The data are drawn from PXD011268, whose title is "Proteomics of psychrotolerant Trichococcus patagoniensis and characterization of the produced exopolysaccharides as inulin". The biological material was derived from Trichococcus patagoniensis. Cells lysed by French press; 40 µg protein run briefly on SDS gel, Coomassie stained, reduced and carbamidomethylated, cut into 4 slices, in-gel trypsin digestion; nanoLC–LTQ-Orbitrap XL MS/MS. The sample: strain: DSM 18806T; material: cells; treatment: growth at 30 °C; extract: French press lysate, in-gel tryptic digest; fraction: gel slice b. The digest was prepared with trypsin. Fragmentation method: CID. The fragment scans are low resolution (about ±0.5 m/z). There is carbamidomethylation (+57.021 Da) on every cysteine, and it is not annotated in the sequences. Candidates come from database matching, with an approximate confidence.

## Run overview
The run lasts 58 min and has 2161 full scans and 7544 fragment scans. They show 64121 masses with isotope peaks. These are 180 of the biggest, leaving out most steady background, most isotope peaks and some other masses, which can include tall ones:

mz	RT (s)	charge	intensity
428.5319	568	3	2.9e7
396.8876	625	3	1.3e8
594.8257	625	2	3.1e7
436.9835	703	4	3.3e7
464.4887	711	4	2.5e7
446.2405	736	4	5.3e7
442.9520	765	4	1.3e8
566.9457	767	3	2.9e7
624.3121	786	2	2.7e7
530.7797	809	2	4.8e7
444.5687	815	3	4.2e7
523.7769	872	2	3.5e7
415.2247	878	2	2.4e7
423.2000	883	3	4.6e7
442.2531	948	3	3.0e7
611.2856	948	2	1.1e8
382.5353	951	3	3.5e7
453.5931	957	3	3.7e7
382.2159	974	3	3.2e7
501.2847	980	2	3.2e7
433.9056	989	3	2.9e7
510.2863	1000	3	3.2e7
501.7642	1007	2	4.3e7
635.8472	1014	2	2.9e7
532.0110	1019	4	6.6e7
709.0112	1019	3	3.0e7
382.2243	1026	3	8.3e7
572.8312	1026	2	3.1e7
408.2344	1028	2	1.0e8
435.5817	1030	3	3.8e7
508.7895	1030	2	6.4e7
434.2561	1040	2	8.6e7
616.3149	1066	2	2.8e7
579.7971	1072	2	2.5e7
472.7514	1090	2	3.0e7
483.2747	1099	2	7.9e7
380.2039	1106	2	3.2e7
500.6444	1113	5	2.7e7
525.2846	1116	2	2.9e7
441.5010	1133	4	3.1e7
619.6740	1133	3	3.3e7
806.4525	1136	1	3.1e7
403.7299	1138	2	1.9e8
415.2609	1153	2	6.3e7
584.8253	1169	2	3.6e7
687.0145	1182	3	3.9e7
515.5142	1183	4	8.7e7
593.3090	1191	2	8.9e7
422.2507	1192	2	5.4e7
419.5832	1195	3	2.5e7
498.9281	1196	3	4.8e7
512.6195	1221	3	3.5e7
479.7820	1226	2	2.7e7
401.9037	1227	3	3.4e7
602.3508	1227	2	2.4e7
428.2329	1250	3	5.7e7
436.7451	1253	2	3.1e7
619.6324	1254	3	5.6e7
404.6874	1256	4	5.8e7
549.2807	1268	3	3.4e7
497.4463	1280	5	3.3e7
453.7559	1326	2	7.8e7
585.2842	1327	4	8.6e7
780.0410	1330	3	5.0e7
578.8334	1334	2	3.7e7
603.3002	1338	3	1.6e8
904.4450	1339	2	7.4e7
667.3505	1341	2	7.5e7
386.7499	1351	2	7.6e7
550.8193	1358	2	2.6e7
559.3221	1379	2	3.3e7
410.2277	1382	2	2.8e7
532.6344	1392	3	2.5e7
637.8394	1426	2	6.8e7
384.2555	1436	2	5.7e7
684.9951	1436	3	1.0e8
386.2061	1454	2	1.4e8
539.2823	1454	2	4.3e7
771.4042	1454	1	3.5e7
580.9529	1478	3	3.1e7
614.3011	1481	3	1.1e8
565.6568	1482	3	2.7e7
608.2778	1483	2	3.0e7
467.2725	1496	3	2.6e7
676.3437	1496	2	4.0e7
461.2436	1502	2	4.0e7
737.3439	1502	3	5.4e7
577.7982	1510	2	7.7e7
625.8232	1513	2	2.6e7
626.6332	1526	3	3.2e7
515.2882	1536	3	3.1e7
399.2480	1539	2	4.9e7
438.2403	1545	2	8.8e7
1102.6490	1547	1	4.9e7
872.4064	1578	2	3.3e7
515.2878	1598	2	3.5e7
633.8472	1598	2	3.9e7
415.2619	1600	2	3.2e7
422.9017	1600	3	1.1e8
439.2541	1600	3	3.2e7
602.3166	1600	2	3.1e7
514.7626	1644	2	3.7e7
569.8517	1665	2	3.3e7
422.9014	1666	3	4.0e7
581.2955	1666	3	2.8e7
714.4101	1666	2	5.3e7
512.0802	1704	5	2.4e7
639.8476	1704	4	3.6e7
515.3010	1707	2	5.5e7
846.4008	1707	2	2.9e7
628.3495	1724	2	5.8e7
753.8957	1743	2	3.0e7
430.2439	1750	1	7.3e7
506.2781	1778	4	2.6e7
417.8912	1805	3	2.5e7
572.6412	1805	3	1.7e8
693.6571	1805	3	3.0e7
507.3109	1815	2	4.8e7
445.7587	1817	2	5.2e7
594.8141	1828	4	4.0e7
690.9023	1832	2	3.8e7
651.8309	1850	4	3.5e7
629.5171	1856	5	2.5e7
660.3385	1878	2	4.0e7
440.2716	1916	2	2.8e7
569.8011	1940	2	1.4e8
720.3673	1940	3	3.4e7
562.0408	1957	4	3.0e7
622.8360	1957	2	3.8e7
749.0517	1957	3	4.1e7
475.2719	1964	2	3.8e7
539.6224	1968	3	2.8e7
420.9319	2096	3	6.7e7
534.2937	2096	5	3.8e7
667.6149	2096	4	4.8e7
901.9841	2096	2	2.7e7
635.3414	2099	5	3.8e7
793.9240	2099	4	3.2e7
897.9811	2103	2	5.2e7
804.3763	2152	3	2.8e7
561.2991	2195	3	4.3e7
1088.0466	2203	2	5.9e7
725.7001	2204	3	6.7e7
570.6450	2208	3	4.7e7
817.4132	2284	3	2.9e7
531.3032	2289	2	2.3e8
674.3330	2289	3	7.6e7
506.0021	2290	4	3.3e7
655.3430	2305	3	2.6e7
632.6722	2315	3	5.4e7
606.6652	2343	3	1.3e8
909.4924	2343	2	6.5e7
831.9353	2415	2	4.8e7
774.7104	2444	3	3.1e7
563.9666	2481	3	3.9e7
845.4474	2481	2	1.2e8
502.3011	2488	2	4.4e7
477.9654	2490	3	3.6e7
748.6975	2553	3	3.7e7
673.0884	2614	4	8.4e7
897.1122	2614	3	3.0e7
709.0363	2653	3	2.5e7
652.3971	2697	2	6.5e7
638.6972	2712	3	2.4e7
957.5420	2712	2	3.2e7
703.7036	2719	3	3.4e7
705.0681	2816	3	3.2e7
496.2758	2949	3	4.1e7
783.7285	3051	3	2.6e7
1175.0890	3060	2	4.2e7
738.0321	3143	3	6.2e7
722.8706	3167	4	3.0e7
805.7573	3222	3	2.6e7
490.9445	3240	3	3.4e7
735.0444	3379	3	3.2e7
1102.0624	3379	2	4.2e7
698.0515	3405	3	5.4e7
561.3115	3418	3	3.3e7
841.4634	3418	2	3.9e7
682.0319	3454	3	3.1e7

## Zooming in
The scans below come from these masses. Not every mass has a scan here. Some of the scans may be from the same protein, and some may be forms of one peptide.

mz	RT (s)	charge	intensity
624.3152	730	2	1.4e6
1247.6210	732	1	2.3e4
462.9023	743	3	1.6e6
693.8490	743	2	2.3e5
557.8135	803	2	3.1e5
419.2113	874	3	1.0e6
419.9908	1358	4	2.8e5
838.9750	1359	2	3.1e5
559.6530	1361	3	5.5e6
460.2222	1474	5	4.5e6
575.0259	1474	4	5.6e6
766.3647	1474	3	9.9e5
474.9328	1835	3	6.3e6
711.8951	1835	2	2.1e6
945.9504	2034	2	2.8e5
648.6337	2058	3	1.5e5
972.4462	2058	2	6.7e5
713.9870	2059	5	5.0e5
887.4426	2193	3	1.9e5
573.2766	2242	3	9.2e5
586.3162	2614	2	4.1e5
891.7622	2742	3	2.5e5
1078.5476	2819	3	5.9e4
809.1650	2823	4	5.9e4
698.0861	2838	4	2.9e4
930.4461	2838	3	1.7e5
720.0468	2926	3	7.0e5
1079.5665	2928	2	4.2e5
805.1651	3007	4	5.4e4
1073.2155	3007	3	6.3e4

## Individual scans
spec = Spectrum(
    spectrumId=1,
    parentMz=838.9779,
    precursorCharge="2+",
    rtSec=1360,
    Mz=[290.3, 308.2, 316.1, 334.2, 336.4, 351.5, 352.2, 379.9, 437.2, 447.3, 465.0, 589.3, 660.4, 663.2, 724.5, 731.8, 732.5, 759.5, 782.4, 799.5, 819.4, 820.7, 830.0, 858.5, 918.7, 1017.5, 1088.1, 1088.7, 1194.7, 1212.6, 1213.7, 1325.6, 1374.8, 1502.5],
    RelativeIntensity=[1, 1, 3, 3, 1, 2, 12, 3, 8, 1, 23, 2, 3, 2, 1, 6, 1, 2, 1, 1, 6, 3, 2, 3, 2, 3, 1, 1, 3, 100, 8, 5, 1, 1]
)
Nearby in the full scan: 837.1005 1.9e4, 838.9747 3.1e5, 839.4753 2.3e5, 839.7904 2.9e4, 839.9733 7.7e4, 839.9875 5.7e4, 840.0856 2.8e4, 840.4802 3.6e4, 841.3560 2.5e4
Annotated peaks:
| m/z | ion |
|---|---|
| 589.3 | y5 |
| 660.4 | y6 +A |
| 858.5 | y8 +VV |
| 1212.6 | y12 |
| 1325.6 | y13 +I |
| 731.8 | y14++ +H |
| 352.2 | b3 +ITH |
| 465.0 | b4 +I |
| 819.4 | b8 |
| 918.7 | b9 +V |
| 1017.5 | b10 +V |
| 1088.7 | b11 +A |
| 1374.8 | b14 +SQA |
| 1194.7 | y12-H2O |
| 334.2 | b3-H2O |
| 447.3 | b4-H2O |
| 437.2 | a4 |
| 1213.7 | y12 isotope |
Possible identities:
1) ITHIPTGVVVASQAQR	99%
From: Peptide chain release factor 2 (prfB, A0A2T5IMI8)

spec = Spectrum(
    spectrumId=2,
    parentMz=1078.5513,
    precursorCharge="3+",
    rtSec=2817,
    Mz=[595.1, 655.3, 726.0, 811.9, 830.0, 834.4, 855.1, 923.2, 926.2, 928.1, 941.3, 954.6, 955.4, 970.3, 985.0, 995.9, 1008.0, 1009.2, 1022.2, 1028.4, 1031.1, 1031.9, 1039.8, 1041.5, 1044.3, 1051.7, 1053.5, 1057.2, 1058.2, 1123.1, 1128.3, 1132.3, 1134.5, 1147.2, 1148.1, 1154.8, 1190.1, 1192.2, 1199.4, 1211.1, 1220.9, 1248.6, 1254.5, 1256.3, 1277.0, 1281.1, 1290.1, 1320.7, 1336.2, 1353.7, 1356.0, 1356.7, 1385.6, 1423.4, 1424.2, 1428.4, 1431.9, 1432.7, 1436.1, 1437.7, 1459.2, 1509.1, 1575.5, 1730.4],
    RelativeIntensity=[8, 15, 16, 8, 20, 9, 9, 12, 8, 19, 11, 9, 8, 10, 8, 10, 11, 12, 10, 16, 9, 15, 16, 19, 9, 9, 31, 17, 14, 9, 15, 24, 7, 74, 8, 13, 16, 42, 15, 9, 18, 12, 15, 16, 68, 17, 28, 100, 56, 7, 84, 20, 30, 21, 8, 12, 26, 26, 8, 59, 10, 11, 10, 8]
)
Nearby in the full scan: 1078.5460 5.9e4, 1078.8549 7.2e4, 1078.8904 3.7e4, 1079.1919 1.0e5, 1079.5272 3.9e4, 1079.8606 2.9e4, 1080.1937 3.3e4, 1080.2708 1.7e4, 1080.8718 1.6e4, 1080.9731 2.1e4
Annotated peaks:
| m/z | ion |
|---|---|
| 830.0 | y15++ |
| 928.1 | y17++ +PV |
| 985.0 | y18++ +N |
| 1041.5 | y19++ +L |
| 1147.2 | y21++ +PN |
| 1220.9 | y22++ +M[Oxidation] |
| 1256.3 | y23++ +A |
| 1336.2 | y24++ +C |
| 1385.6 | y25++ +V |
| 941.3 | b9 |
| 1211.1 | b23++ |
| 1134.5 | b11-H2O |
| 1248.6 | b12-NH3 |
Possible identities:
1) GGFTTVCAM[Oxidation]PNLNPVPDTADKFAAIQQLIK	90%
From: Dihydroorotase (pyrC, A0A2T5IL28)

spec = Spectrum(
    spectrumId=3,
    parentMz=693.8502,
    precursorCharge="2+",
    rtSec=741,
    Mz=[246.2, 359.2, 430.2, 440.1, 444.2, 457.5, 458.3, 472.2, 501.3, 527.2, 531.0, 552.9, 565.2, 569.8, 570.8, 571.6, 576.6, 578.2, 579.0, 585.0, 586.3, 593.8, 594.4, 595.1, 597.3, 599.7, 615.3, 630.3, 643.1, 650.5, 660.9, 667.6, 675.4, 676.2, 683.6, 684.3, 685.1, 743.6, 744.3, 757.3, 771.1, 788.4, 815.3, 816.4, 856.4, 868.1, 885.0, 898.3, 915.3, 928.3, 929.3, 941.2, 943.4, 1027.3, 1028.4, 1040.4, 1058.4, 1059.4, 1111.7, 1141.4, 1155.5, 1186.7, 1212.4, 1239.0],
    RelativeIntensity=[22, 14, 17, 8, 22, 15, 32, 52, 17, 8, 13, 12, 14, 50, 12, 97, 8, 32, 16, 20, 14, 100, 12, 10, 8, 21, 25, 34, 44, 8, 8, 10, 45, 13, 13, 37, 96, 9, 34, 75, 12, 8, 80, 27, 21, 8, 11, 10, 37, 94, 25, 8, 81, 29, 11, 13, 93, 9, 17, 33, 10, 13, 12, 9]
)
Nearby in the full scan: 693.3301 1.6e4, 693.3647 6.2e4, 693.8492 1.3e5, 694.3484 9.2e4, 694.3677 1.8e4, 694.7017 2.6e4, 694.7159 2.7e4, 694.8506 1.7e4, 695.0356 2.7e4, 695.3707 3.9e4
Annotated peaks:
| m/z | ion |
|---|---|
| 246.2 | y2 +AR |
| 472.2 | y4 +PE |
| 586.3 | y5 +N |
| 643.1 | y6 +G |
| 757.3 | y7 +N |
| 856.4 | y8 +V |
| 943.4 | y9 +S |
| 1058.4 | y10 +D |
| 593.8 | y11++ +K |
| 650.5 | y12++ +L |
| 444.2 | b4 |
| 630.3 | b6 +SV |
| 744.3 | b7 +N |
| 915.3 | b9 +GN |
| 458.3 | b9++ |
| 1141.4 | b11 +PE |
| 1212.4 | b12 +A |
| 685.1 | p-H2O++ |
| 1059.4 | y10 isotope |
Possible identities:
1) SLKDSVNGNPEAR	99%
From: Lactaldehyde reductase (C8U37_110110, A0A2T5IK45)

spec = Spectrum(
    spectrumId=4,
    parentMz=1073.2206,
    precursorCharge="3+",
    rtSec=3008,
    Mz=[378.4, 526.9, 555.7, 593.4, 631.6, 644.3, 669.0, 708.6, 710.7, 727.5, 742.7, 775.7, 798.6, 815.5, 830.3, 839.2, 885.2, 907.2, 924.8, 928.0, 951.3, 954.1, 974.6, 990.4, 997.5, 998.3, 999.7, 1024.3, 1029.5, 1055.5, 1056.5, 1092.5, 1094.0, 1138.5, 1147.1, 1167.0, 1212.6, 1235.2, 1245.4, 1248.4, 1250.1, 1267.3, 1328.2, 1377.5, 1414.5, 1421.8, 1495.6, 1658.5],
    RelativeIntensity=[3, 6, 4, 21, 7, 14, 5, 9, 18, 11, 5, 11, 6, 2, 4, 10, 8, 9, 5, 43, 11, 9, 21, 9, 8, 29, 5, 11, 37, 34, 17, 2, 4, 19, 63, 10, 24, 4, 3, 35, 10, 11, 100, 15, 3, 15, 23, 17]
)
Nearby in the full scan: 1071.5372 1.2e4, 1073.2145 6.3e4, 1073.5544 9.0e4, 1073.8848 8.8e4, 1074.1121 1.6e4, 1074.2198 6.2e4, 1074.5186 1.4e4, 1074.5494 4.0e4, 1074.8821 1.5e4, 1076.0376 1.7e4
Relative to scan 2, the neutral mass is about 15.99 Da lighter. Shared peaks include scan 2's y15++ and y21++. Shifted by that mass, divided by the ion's charge: scan 2's y22++ to 1212.6, y23++ to 1248.4, y24++ to 1328.2, y25++ to 1377.5.
Annotated peaks:
| m/z | ion |
|---|---|
| 742.7 | y6 |
| 830.3 | y15++ |
| 1147.1 | y21++ |
| 1212.6 | y22++ +M |
| 1248.4 | y23++ +A |
| 1328.2 | y24++ +C |
| 1377.5 | y25++ +V |
| 1094.0 | b21++ |
| 928.0 | y17++ or b18-H2O++ |
| 1029.5 | y28-H2O+++ or b20++ |
| 1138.5 | y21-H2O++ or y21-NH3++ |
Possible identities:
1) GGFTTVCAMPNLNPVPDTADKFAAIQQLIK	90%
From: Dihydroorotase (pyrC, A0A2T5IL28)

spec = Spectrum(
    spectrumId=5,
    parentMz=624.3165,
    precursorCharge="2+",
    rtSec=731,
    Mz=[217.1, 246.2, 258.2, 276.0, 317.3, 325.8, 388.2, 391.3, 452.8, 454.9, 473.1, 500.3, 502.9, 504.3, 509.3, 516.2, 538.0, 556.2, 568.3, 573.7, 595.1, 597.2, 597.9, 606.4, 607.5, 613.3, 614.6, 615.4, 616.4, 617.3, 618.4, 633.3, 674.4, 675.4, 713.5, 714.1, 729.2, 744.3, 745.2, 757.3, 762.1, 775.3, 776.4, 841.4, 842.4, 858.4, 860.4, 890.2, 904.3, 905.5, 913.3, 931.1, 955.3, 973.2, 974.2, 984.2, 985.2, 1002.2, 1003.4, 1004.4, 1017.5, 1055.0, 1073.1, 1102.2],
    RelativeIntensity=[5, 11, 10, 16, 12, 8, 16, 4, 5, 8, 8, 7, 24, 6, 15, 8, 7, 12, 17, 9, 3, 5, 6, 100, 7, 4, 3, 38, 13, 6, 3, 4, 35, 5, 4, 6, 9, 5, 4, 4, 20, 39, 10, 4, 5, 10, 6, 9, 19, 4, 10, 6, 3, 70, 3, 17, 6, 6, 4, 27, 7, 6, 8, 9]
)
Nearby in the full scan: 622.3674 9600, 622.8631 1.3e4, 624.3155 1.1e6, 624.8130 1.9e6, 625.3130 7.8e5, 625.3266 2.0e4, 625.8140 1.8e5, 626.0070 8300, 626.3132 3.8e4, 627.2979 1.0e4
Annotated peaks:
| m/z | ion |
|---|---|
| 246.2 | y2 +AR |
| 317.3 | y3 +A |
| 388.2 | y4 +A |
| 516.2 | y5 +Q |
| 674.4 | y7 +GT |
| 775.3 | y8 +T |
| 904.3 | y9 +E |
| 452.8 | y9++ |
| 1017.5 | y10 +I |
| 509.3 | y10++ |
| 473.1 | b4 |
| 860.4 | b8 |
| 757.3 | y8-H2O |
| 556.2 | b5-H2O |
| 613.3 | b6-H2O |
| 842.4 | b8-H2O |
| 913.3 | b9-H2O |
| 615.4 | p-H2O++ |
| 675.4 | y7 isotope |
| 776.4 | y8 isotope |
Possible identities:
1) ETIETGTQAAAR	99%
From: Dihydroorotase (pyrC, A0A2T5IL28)

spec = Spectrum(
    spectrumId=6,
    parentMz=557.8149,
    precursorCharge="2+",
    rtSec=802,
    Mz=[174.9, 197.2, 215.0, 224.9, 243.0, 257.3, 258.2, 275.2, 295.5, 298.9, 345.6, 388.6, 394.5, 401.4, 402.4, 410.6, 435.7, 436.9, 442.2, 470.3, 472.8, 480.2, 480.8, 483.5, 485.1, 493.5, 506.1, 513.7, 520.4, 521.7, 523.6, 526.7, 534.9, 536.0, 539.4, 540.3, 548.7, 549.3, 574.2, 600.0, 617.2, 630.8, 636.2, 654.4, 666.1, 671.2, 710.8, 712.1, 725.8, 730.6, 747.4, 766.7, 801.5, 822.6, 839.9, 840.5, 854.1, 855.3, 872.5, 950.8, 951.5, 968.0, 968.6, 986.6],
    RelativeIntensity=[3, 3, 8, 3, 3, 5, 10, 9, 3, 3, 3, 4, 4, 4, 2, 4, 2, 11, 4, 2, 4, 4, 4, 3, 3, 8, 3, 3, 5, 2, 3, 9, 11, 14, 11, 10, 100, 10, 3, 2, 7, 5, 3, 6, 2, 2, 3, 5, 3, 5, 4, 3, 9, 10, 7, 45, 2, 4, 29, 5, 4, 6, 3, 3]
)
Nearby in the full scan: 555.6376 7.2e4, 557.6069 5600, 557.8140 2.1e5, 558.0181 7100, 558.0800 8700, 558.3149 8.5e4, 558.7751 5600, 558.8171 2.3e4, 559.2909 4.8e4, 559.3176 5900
Annotated peaks:
| m/z | ion |
|---|---|
| 275.2 | y2 +QK |
| 801.5 | y7 |
| 872.5 | y8 +A |
| 436.9 | y8++ |
| 493.5 | y9++ +L |
| 654.4 | b6 |
| 840.5 | b8 +GE |
| 257.3 | y2-H2O |
| 258.2 | y2-NH3 |
| 480.2 | b5-H2O |
| 822.6 | b8-H2O |
| 951.5 | b9-NH3 |
| 470.3 | a5 |
| 548.7 | p-H2O++ |
Possible identities:
1) ELAAIRGEQK	99%
From: Peptide chain release factor 2 (prfB, A0A2T5IMI8)

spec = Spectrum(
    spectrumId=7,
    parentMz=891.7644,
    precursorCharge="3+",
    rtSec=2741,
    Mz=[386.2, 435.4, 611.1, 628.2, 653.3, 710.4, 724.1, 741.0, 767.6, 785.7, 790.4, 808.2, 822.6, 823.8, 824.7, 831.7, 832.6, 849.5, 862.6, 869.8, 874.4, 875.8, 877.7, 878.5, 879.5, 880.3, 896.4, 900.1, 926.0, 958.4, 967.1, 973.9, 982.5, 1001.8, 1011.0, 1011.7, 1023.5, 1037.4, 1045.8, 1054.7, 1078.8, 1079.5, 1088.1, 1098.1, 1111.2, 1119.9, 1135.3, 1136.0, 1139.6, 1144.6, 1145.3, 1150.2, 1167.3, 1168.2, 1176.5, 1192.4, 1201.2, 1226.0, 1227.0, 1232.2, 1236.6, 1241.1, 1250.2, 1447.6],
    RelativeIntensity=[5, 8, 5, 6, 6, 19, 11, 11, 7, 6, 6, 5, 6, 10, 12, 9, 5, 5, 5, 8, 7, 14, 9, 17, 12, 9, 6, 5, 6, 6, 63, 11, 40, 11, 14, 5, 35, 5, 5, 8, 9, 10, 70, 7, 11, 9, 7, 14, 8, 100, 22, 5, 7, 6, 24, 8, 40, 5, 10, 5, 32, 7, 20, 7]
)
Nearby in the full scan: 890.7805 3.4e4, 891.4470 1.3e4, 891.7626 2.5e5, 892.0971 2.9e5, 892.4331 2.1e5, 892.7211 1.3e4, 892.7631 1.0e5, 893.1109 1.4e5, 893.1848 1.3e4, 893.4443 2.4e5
Annotated peaks:
| m/z | ion |
|---|---|
| 435.4 | y3 +LFR |
| 653.3 | y5 +SM |
| 710.4 | y6 +G |
| 896.4 | y7 +W |
| 1139.6 | y9 +QD |
| 785.7 | y14++ |
| 967.1 | y18++ |
| 1023.5 | y19++ +I |
| 1088.1 | y20++ +E |
| 1144.6 | y21++ +L |
| 1201.2 | y22++ +I |
| 1236.6 | y23++ +A |
| 824.7 | y23+++ |
| 386.2 | b4 |
| 628.2 | b6 +LE |
| 878.5 | b8 +IH |
| 1447.6 | b15 |
| 831.7 | b17++ +SQ |
| 982.5 | b19++ +DW |
| 1011.0 | b20++ +G |
| 1054.7 | b21++ +S |
| 1119.9 | b22++ +M |
| 1176.5 | b23++ +L |
| 1250.2 | b24++ +F |
| 1111.2 | b22-H2O++ |
| 1241.1 | b24-H2O++ |
| 973.9 | b19-H2O++ or b19-NH3++ |
| 1136.0 | y21-NH3++ or y21-H2O++ |
| 879.5 | b8 isotope |
Possible identities:
1) SNAILEIHPGAGGTESQDWGSMLFR	99%
From: Peptide chain release factor 2 (prfB, A0A2T5IMI8)

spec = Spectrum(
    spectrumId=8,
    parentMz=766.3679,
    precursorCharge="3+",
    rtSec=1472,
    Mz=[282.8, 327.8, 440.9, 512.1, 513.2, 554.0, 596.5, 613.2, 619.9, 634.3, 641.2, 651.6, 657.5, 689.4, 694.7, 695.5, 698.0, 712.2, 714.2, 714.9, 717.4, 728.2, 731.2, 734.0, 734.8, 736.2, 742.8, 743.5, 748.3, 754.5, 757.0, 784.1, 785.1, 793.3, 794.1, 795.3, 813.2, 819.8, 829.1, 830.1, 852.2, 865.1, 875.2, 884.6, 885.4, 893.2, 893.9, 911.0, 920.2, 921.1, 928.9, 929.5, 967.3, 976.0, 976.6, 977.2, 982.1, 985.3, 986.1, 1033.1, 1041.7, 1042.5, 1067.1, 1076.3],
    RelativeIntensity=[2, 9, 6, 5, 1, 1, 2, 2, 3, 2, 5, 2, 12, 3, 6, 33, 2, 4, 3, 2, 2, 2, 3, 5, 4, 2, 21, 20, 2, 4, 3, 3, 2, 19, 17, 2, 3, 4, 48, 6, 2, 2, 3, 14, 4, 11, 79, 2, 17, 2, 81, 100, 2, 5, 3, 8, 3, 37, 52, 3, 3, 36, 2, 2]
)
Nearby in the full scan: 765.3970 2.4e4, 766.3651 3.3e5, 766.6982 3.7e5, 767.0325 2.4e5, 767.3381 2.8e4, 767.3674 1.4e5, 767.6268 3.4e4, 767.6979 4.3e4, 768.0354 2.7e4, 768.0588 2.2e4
Annotated peaks:
| m/z | ion |
|---|---|
| 731.2 | y6 |
| 634.3 | y10++ |
| 742.8 | y12++ +GC |
| 793.3 | y13++ +T |
| 829.1 | y14++ +A |
| 893.9 | y15++ +E |
| 928.9 | y16++ +A |
| 985.3 | y17++ +L |
| 1042.5 | y18++ +L |
| 327.8 | b3 +DVL |
| 440.9 | b4 +L |
| 512.1 | b5 +A |
| 641.2 | b6 +E |
| 712.2 | b7 +A |
| 813.2 | b8 +T |
| 657.5 | y17+++ or b12-NH3++ |
| 884.6 | y15-NH3++ or y15-H2O++ |
| 920.2 | y16-NH3++ or y16-H2O++ |
| 513.2 | b5 isotope |
Possible identities:
1) DVLLAEATGCHYHVCHVSTK	99%
From: Dihydroorotase (pyrC, A0A2T5IL28)

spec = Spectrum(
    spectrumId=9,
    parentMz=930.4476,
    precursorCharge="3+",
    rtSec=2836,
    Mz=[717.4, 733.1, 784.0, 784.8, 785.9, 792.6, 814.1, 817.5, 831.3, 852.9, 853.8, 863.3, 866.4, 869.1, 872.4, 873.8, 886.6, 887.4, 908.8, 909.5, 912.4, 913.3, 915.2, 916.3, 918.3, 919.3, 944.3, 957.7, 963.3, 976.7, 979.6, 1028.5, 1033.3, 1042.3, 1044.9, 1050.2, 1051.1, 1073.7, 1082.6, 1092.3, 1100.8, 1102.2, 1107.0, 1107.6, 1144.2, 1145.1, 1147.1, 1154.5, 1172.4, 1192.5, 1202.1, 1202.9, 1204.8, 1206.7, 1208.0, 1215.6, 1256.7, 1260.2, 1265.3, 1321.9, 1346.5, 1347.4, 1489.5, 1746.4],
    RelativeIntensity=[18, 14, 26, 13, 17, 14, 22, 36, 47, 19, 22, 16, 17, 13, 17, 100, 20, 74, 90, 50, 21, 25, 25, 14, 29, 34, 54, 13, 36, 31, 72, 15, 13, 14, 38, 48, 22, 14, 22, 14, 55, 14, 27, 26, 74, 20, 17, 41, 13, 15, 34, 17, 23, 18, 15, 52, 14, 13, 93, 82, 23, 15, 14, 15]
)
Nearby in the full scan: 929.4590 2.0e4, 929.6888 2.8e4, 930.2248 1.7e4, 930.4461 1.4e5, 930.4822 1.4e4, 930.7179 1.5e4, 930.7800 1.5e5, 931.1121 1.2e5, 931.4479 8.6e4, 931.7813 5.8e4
Annotated peaks:
| m/z | ion |
|---|---|
| 717.4 | y6 |
| 831.3 | y7 +N |
| 944.3 | y8 +I |
| 1172.4 | y10 +EV |
| 1215.6 | y21++ |
| 733.1 | b6 |
| 919.3 | b7 +W |
| 1033.3 | b8 +N |
| 1489.5 | b13 |
| 873.8 | b15++ +QE |
| 1100.8 | b19++ |
| 1144.2 | b20++ +S |
| 1265.3 | b22++ +NQ |
| 1321.9 | b23++ +L |
| 1192.5 | b21-H2O++ |
| 1256.7 | b22-H2O++ |
Possible identities:
1) MLDPEFWNNAEAAQEVINQSNQLK	99%
From: Peptide chain release factor 2 (prfB, A0A2T5IMI8)

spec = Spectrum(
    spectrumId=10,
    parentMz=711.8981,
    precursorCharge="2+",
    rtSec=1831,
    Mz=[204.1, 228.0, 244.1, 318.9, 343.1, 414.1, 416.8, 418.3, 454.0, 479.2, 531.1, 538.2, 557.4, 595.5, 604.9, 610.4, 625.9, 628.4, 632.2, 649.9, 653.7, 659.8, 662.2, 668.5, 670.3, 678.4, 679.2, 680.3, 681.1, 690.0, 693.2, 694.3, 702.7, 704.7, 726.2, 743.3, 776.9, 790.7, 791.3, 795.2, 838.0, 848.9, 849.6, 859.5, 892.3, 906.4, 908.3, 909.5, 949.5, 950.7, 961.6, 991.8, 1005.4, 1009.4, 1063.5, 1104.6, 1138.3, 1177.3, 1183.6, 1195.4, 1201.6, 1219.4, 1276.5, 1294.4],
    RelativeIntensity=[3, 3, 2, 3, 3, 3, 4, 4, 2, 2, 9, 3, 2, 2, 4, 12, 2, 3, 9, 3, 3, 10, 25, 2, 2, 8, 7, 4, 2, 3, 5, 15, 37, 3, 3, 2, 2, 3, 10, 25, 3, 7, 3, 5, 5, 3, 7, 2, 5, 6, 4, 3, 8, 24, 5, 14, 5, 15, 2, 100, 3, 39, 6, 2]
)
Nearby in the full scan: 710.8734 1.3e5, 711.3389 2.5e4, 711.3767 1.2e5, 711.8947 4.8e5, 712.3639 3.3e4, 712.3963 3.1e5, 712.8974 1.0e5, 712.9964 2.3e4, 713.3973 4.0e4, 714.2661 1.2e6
Annotated peaks:
| m/z | ion |
|---|---|
| 204.1 | y2 +GK |
| 318.9 | y3 +D |
| 418.3 | y4 +V |
| 531.1 | y5 +L |
| 632.2 | y6 +T |
| 795.2 | y7 +Y |
| 908.3 | y8 +L |
| 1009.4 | y9 +T |
| 1195.4 | y11 +GE |
| 662.2 | y12++ +K |
| 228.0 | b2 +VK |
| 414.1 | b4 +GE |
| 628.4 | b6 +TL |
| 791.3 | b7 +Y |
| 892.3 | b8 +T |
| 1005.4 | b9 +L |
| 1104.6 | b10 +V |
| 1219.4 | b11 +D |
| 1276.5 | b12 +G |
| 610.4 | b11++ or b6-H2O |
| 702.7 | p-H2O++ |
| 909.5 | y8 isotope |
Possible identities:
1) VKGETLYTLVDGK	99%
From: Dihydroorotase (pyrC, A0A2T5IL28)

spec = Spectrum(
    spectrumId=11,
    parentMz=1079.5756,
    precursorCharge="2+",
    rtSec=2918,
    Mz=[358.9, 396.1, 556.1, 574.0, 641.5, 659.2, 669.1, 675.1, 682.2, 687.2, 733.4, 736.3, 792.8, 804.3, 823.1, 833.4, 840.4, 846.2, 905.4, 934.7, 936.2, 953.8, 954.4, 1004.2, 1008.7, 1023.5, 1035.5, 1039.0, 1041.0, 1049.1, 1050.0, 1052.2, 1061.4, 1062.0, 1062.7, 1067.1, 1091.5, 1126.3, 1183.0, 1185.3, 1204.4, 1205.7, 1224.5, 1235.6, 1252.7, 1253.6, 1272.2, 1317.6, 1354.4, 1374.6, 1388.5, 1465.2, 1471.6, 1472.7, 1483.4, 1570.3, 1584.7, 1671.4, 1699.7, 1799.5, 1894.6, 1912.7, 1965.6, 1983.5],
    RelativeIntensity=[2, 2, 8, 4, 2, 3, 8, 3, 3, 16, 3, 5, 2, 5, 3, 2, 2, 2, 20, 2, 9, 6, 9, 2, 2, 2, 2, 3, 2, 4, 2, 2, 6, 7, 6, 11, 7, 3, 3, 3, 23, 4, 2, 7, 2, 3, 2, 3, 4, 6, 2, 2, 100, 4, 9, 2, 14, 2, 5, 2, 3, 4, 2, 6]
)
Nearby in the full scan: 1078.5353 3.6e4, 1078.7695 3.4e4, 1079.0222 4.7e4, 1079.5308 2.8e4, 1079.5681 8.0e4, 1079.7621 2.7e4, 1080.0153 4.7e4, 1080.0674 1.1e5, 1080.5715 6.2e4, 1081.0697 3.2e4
Annotated peaks:
| m/z | ion |
|---|---|
| 358.9 | y3 +IAR |
| 675.1 | y6 +STQ |
| 804.3 | y7 +E |
| 905.4 | y8 +T |
| 1004.2 | y9 +V |
| 1091.5 | y10 +S |
| 1204.4 | y11 +L |
| 1317.6 | y12 +I |
| 1374.6 | y13 +G |
| 1471.6 | y14 +P |
| 736.3 | y14++ |
| 1584.7 | y15 +L |
| 792.8 | y15++ |
| 1699.7 | y16 +D |
| 574.0 | b5 |
| 687.2 | b6 +L |
| 954.4 | b9 +PGI |
| 1067.1 | b10 +L |
| 1253.6 | b12 +SV |
| 1354.4 | b13 +T |
| 1483.4 | b14 +E |
| 1799.5 | b17 +STQ |
| 1912.7 | b18 +I |
| 556.1 | b5-H2O |
| 669.1 | b6-H2O |
| 823.1 | b8-H2O |
| 936.2 | b9-H2O |
| 1235.6 | b12-H2O |
| 1472.7 | y14 isotope |
Possible identities:
1) SEELDLPGILSVTESTQIAR	99%
From: Dihydroorotase (pyrC, A0A2T5IL28)

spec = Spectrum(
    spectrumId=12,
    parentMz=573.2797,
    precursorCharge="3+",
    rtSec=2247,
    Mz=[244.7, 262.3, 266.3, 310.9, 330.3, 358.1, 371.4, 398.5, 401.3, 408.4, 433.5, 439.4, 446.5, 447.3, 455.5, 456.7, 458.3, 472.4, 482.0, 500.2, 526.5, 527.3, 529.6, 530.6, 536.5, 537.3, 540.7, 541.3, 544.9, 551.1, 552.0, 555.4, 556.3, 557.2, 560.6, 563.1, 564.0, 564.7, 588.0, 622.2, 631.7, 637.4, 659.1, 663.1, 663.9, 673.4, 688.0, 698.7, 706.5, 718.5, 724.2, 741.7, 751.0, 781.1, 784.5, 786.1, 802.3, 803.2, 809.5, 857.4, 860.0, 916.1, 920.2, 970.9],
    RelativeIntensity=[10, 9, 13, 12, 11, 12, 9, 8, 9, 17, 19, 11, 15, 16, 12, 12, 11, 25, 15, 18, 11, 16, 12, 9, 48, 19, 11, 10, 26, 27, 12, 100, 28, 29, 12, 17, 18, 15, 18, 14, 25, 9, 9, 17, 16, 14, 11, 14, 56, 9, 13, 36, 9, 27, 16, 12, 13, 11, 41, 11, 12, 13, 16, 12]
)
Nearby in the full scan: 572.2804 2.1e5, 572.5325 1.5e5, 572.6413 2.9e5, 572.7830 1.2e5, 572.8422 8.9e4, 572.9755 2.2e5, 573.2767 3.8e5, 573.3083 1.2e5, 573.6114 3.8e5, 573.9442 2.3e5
Annotated peaks:
| m/z | ion |
|---|---|
| 637.4 | y11++ |
| 688.0 | y12++ +T |
| 802.3 | b7 or y7 |
Possible identities:
1) DDITEEVNNLLDTAR	50%
2) something unlisted	50%
From: Gas vesicle protein (C8U37_109117, A0A2T5IKJ0), if the peptide is right

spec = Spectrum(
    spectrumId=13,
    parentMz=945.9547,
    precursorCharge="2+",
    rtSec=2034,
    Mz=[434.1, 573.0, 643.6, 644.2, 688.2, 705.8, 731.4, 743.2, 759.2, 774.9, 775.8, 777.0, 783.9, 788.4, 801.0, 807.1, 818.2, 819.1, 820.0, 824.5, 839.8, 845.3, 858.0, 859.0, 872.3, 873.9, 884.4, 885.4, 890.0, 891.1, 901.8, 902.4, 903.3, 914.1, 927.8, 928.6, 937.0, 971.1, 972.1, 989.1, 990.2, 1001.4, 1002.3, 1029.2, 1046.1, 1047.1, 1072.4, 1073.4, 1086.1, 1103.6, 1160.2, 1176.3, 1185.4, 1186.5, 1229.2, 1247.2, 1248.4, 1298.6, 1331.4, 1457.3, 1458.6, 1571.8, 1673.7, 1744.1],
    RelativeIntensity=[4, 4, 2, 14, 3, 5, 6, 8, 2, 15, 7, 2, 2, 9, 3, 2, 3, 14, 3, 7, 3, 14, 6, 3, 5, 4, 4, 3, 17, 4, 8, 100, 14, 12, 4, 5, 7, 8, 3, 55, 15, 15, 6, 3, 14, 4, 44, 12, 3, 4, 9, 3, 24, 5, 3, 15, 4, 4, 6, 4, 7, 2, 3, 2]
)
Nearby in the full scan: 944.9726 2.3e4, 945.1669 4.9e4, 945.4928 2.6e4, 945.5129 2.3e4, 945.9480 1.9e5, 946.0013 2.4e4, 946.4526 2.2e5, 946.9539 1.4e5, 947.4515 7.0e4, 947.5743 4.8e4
Annotated peaks:
| m/z | ion |
|---|---|
| 434.1 | y4 |
| 644.2 | y6 +PI |
| 731.4 | y7 +S |
| 788.4 | y8 +G |
| 845.3 | y9 +G |
| 902.4 | y10 +G |
| 1001.4 | y11 +V |
| 1072.4 | y12 +A |
| 1185.4 | y13 +I |
| 1298.6 | y14 +I |
| 1458.6 | y15 +C |
| 819.1 | b7 |
| 890.0 | b8 +A |
| 989.1 | b9 +V |
| 1046.1 | b10 +G |
| 1160.2 | b12 +GG |
| 1247.2 | b13 +S |
| 1457.3 | b15 +PI |
| 1673.7 | b17 +DT |
| 884.4 | y10-H2O |
| 688.2 | b6-H2O |
| 872.3 | b8-H2O |
| 971.1 | b9-H2O |
| 1229.2 | b13-H2O |
| 820.0 | b7 isotope |
| 891.1 | b8 isotope |
| 903.3 | y10 isotope |
| 972.1 | b9-H2O isotope |
| 990.2 | b9 isotope |
| 1002.3 | y11 isotope |
| 1047.1 | b10 isotope |
| 1073.4 | y12 isotope |
| 1186.5 | y13 isotope |
Possible identities:
1) MDADCIIAVGGGSPIDTAK	99%
From: Lactaldehyde reductase (C8U37_110110, A0A2T5IK45)

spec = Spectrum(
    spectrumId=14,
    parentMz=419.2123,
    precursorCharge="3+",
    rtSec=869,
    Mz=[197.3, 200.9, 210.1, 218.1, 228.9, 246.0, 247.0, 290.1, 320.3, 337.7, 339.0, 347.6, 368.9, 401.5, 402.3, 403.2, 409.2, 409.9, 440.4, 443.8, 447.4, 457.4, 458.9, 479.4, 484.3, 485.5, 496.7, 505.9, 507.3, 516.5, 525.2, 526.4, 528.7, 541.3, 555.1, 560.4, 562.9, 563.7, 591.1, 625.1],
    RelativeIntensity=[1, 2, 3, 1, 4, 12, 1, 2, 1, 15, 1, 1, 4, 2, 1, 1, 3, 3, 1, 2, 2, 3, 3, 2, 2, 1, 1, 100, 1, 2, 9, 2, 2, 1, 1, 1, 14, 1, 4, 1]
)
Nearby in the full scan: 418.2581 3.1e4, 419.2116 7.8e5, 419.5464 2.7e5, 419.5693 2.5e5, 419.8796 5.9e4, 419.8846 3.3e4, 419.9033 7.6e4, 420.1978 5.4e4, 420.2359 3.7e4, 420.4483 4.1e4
Annotated peaks:
| m/z | ion |
|---|---|
| 210.1 | y3++ +EDR |
| 457.4 | y8++ |
| 505.9 | y9++ +P |
| 337.7 | y9+++ |
| 562.9 | y10++ +N |
| 246.0 | b2 +MN |
Possible identities:
1) MNPPLRGAEDR	99%
From: Dihydroorotase (pyrC, A0A2T5IL28)

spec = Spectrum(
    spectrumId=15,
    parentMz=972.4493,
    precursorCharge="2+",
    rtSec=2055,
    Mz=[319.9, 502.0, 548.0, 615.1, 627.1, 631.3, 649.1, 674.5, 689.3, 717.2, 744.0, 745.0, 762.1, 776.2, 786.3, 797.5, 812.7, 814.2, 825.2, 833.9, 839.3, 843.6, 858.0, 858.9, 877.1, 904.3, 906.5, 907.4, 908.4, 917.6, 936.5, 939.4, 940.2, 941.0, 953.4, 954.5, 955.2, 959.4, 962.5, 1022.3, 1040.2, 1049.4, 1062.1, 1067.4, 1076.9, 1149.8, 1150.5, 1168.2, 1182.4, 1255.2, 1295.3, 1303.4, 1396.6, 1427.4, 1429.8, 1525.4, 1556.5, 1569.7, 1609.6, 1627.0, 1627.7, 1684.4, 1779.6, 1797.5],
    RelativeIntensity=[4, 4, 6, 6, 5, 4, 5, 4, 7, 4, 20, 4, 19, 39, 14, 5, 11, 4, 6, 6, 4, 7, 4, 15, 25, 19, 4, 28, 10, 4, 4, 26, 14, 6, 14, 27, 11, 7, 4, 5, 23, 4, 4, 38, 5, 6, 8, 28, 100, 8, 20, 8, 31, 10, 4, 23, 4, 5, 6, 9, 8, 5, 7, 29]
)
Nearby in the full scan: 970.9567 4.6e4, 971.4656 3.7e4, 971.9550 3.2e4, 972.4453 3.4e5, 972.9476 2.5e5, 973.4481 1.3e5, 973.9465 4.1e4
Annotated peaks:
| m/z | ion |
|---|---|
| 689.3 | y7 |
| 776.2 | y8 +S |
| 904.3 | y9 +Q |
| 1067.4 | y10 +Y |
| 1182.4 | y11 +D |
| 1396.6 | y13 +TL |
| 1525.4 | y14 +E |
| 812.7 | y15++ +V |
| 319.9 | b3 +GFD |
| 548.0 | b5 +VE |
| 649.1 | b6 +T |
| 762.1 | b7 +L |
| 877.1 | b8 +D |
| 1040.2 | b9 +Y |
| 1168.2 | b10 +Q |
| 1255.2 | b11 +S |
| 1427.4 | b13 +GD |
| 1556.5 | b14 +E |
| 1627.7 | b15 +A |
| 1684.4 | b16 +G |
| 1797.5 | b17 +I |
| 615.1 | y6-NH3 |
| 1049.4 | y10-H2O |
| 744.0 | b7-H2O |
| 858.9 | b8-H2O |
| 1022.3 | b9-H2O |
| 1609.6 | b15-H2O |
| 1779.6 | b17-H2O |
| 1295.3 | y12 or b12-NH3 |
| 745.0 | b7-H2O isotope |
Possible identities:
1) GFDVETLDYQSGDEAGIK	99%
From: Peptide chain release factor 2 (prfB, A0A2T5IMI8)

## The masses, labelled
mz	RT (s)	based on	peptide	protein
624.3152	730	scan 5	ETIETGTQAAAR	pyrC
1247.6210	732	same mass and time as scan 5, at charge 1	ETIETGTQAAAR	pyrC
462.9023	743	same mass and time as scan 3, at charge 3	SLKDSVNGNPEAR	Lactaldehyde reductase (A0A2T5IK45)
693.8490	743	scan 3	SLKDSVNGNPEAR	Lactaldehyde reductase (A0A2T5IK45)
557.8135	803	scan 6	ELAAIRGEQK	prfB
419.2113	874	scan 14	MNPPLRGAEDR	pyrC
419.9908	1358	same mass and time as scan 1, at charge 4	ITHIPTGVVVASQAQR	prfB
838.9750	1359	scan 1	ITHIPTGVVVASQAQR	prfB
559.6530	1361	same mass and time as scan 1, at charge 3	ITHIPTGVVVASQAQR	prfB
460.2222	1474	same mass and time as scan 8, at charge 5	DVLLAEATGCHYHVCHVSTK	pyrC
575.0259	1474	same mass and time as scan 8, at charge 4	DVLLAEATGCHYHVCHVSTK	pyrC
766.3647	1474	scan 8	DVLLAEATGCHYHVCHVSTK	pyrC
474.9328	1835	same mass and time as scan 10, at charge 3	VKGETLYTLVDGK	pyrC
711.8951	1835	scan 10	VKGETLYTLVDGK	pyrC
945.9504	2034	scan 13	MDADCIIAVGGGSPIDTAK	Lactaldehyde reductase (A0A2T5IK45)
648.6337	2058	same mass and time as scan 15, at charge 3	GFDVETLDYQSGDEAGIK	prfB
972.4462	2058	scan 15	GFDVETLDYQSGDEAGIK	prfB
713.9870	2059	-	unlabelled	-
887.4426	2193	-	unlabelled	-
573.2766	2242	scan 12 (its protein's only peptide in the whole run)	DDITEEVNNLLDTAR (only a guess)	Gas vesicle protein (A0A2T5IKJ0), if the peptide is right (rests on one peptide)
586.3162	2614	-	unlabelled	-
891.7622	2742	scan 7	SNAILEIHPGAGGTESQDWGSMLFR	prfB
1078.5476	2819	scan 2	GGFTTVCAM[Oxidation]PNLNPVPDTADKFAAIQQLIK	pyrC
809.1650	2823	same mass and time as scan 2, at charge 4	GGFTTVCAM[Oxidation]PNLNPVPDTADKFAAIQQLIK	pyrC
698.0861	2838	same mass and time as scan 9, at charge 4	MLDPEFWNNAEAAQEVINQSNQLK	prfB
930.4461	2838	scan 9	MLDPEFWNNAEAAQEVINQSNQLK	prfB
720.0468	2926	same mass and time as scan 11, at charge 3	SEELDLPGILSVTESTQIAR	pyrC
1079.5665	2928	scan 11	SEELDLPGILSVTESTQIAR	pyrC
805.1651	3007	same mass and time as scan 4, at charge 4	GGFTTVCAMPNLNPVPDTADKFAAIQQLIK	pyrC
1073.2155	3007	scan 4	GGFTTVCAMPNLNPVPDTADKFAAIQQLIK	pyrC

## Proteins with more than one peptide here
- Scans 1, 6, 7, 9 and 15: 5 peptides of Peptide chain release factor 2 (prfB, A0A2T5IMI8). These scans cover residues 37-60, 122-146, 156-173, 260-275 and 303-312 of its 368 residues.
- Scans 2, 4, 5, 8, 10, 11 and 14: 6 peptides of Dihydroorotase (pyrC, A0A2T5IL28). These scans cover residues 73-114, 198-237, 278-288 and 408-420 of its 425 residues.
- Scans 3 and 13: 2 peptides of Lactaldehyde reductase (C8U37_110110, A0A2T5IK45). These scans cover residues 86-104 and 227-239 of its 383 residues.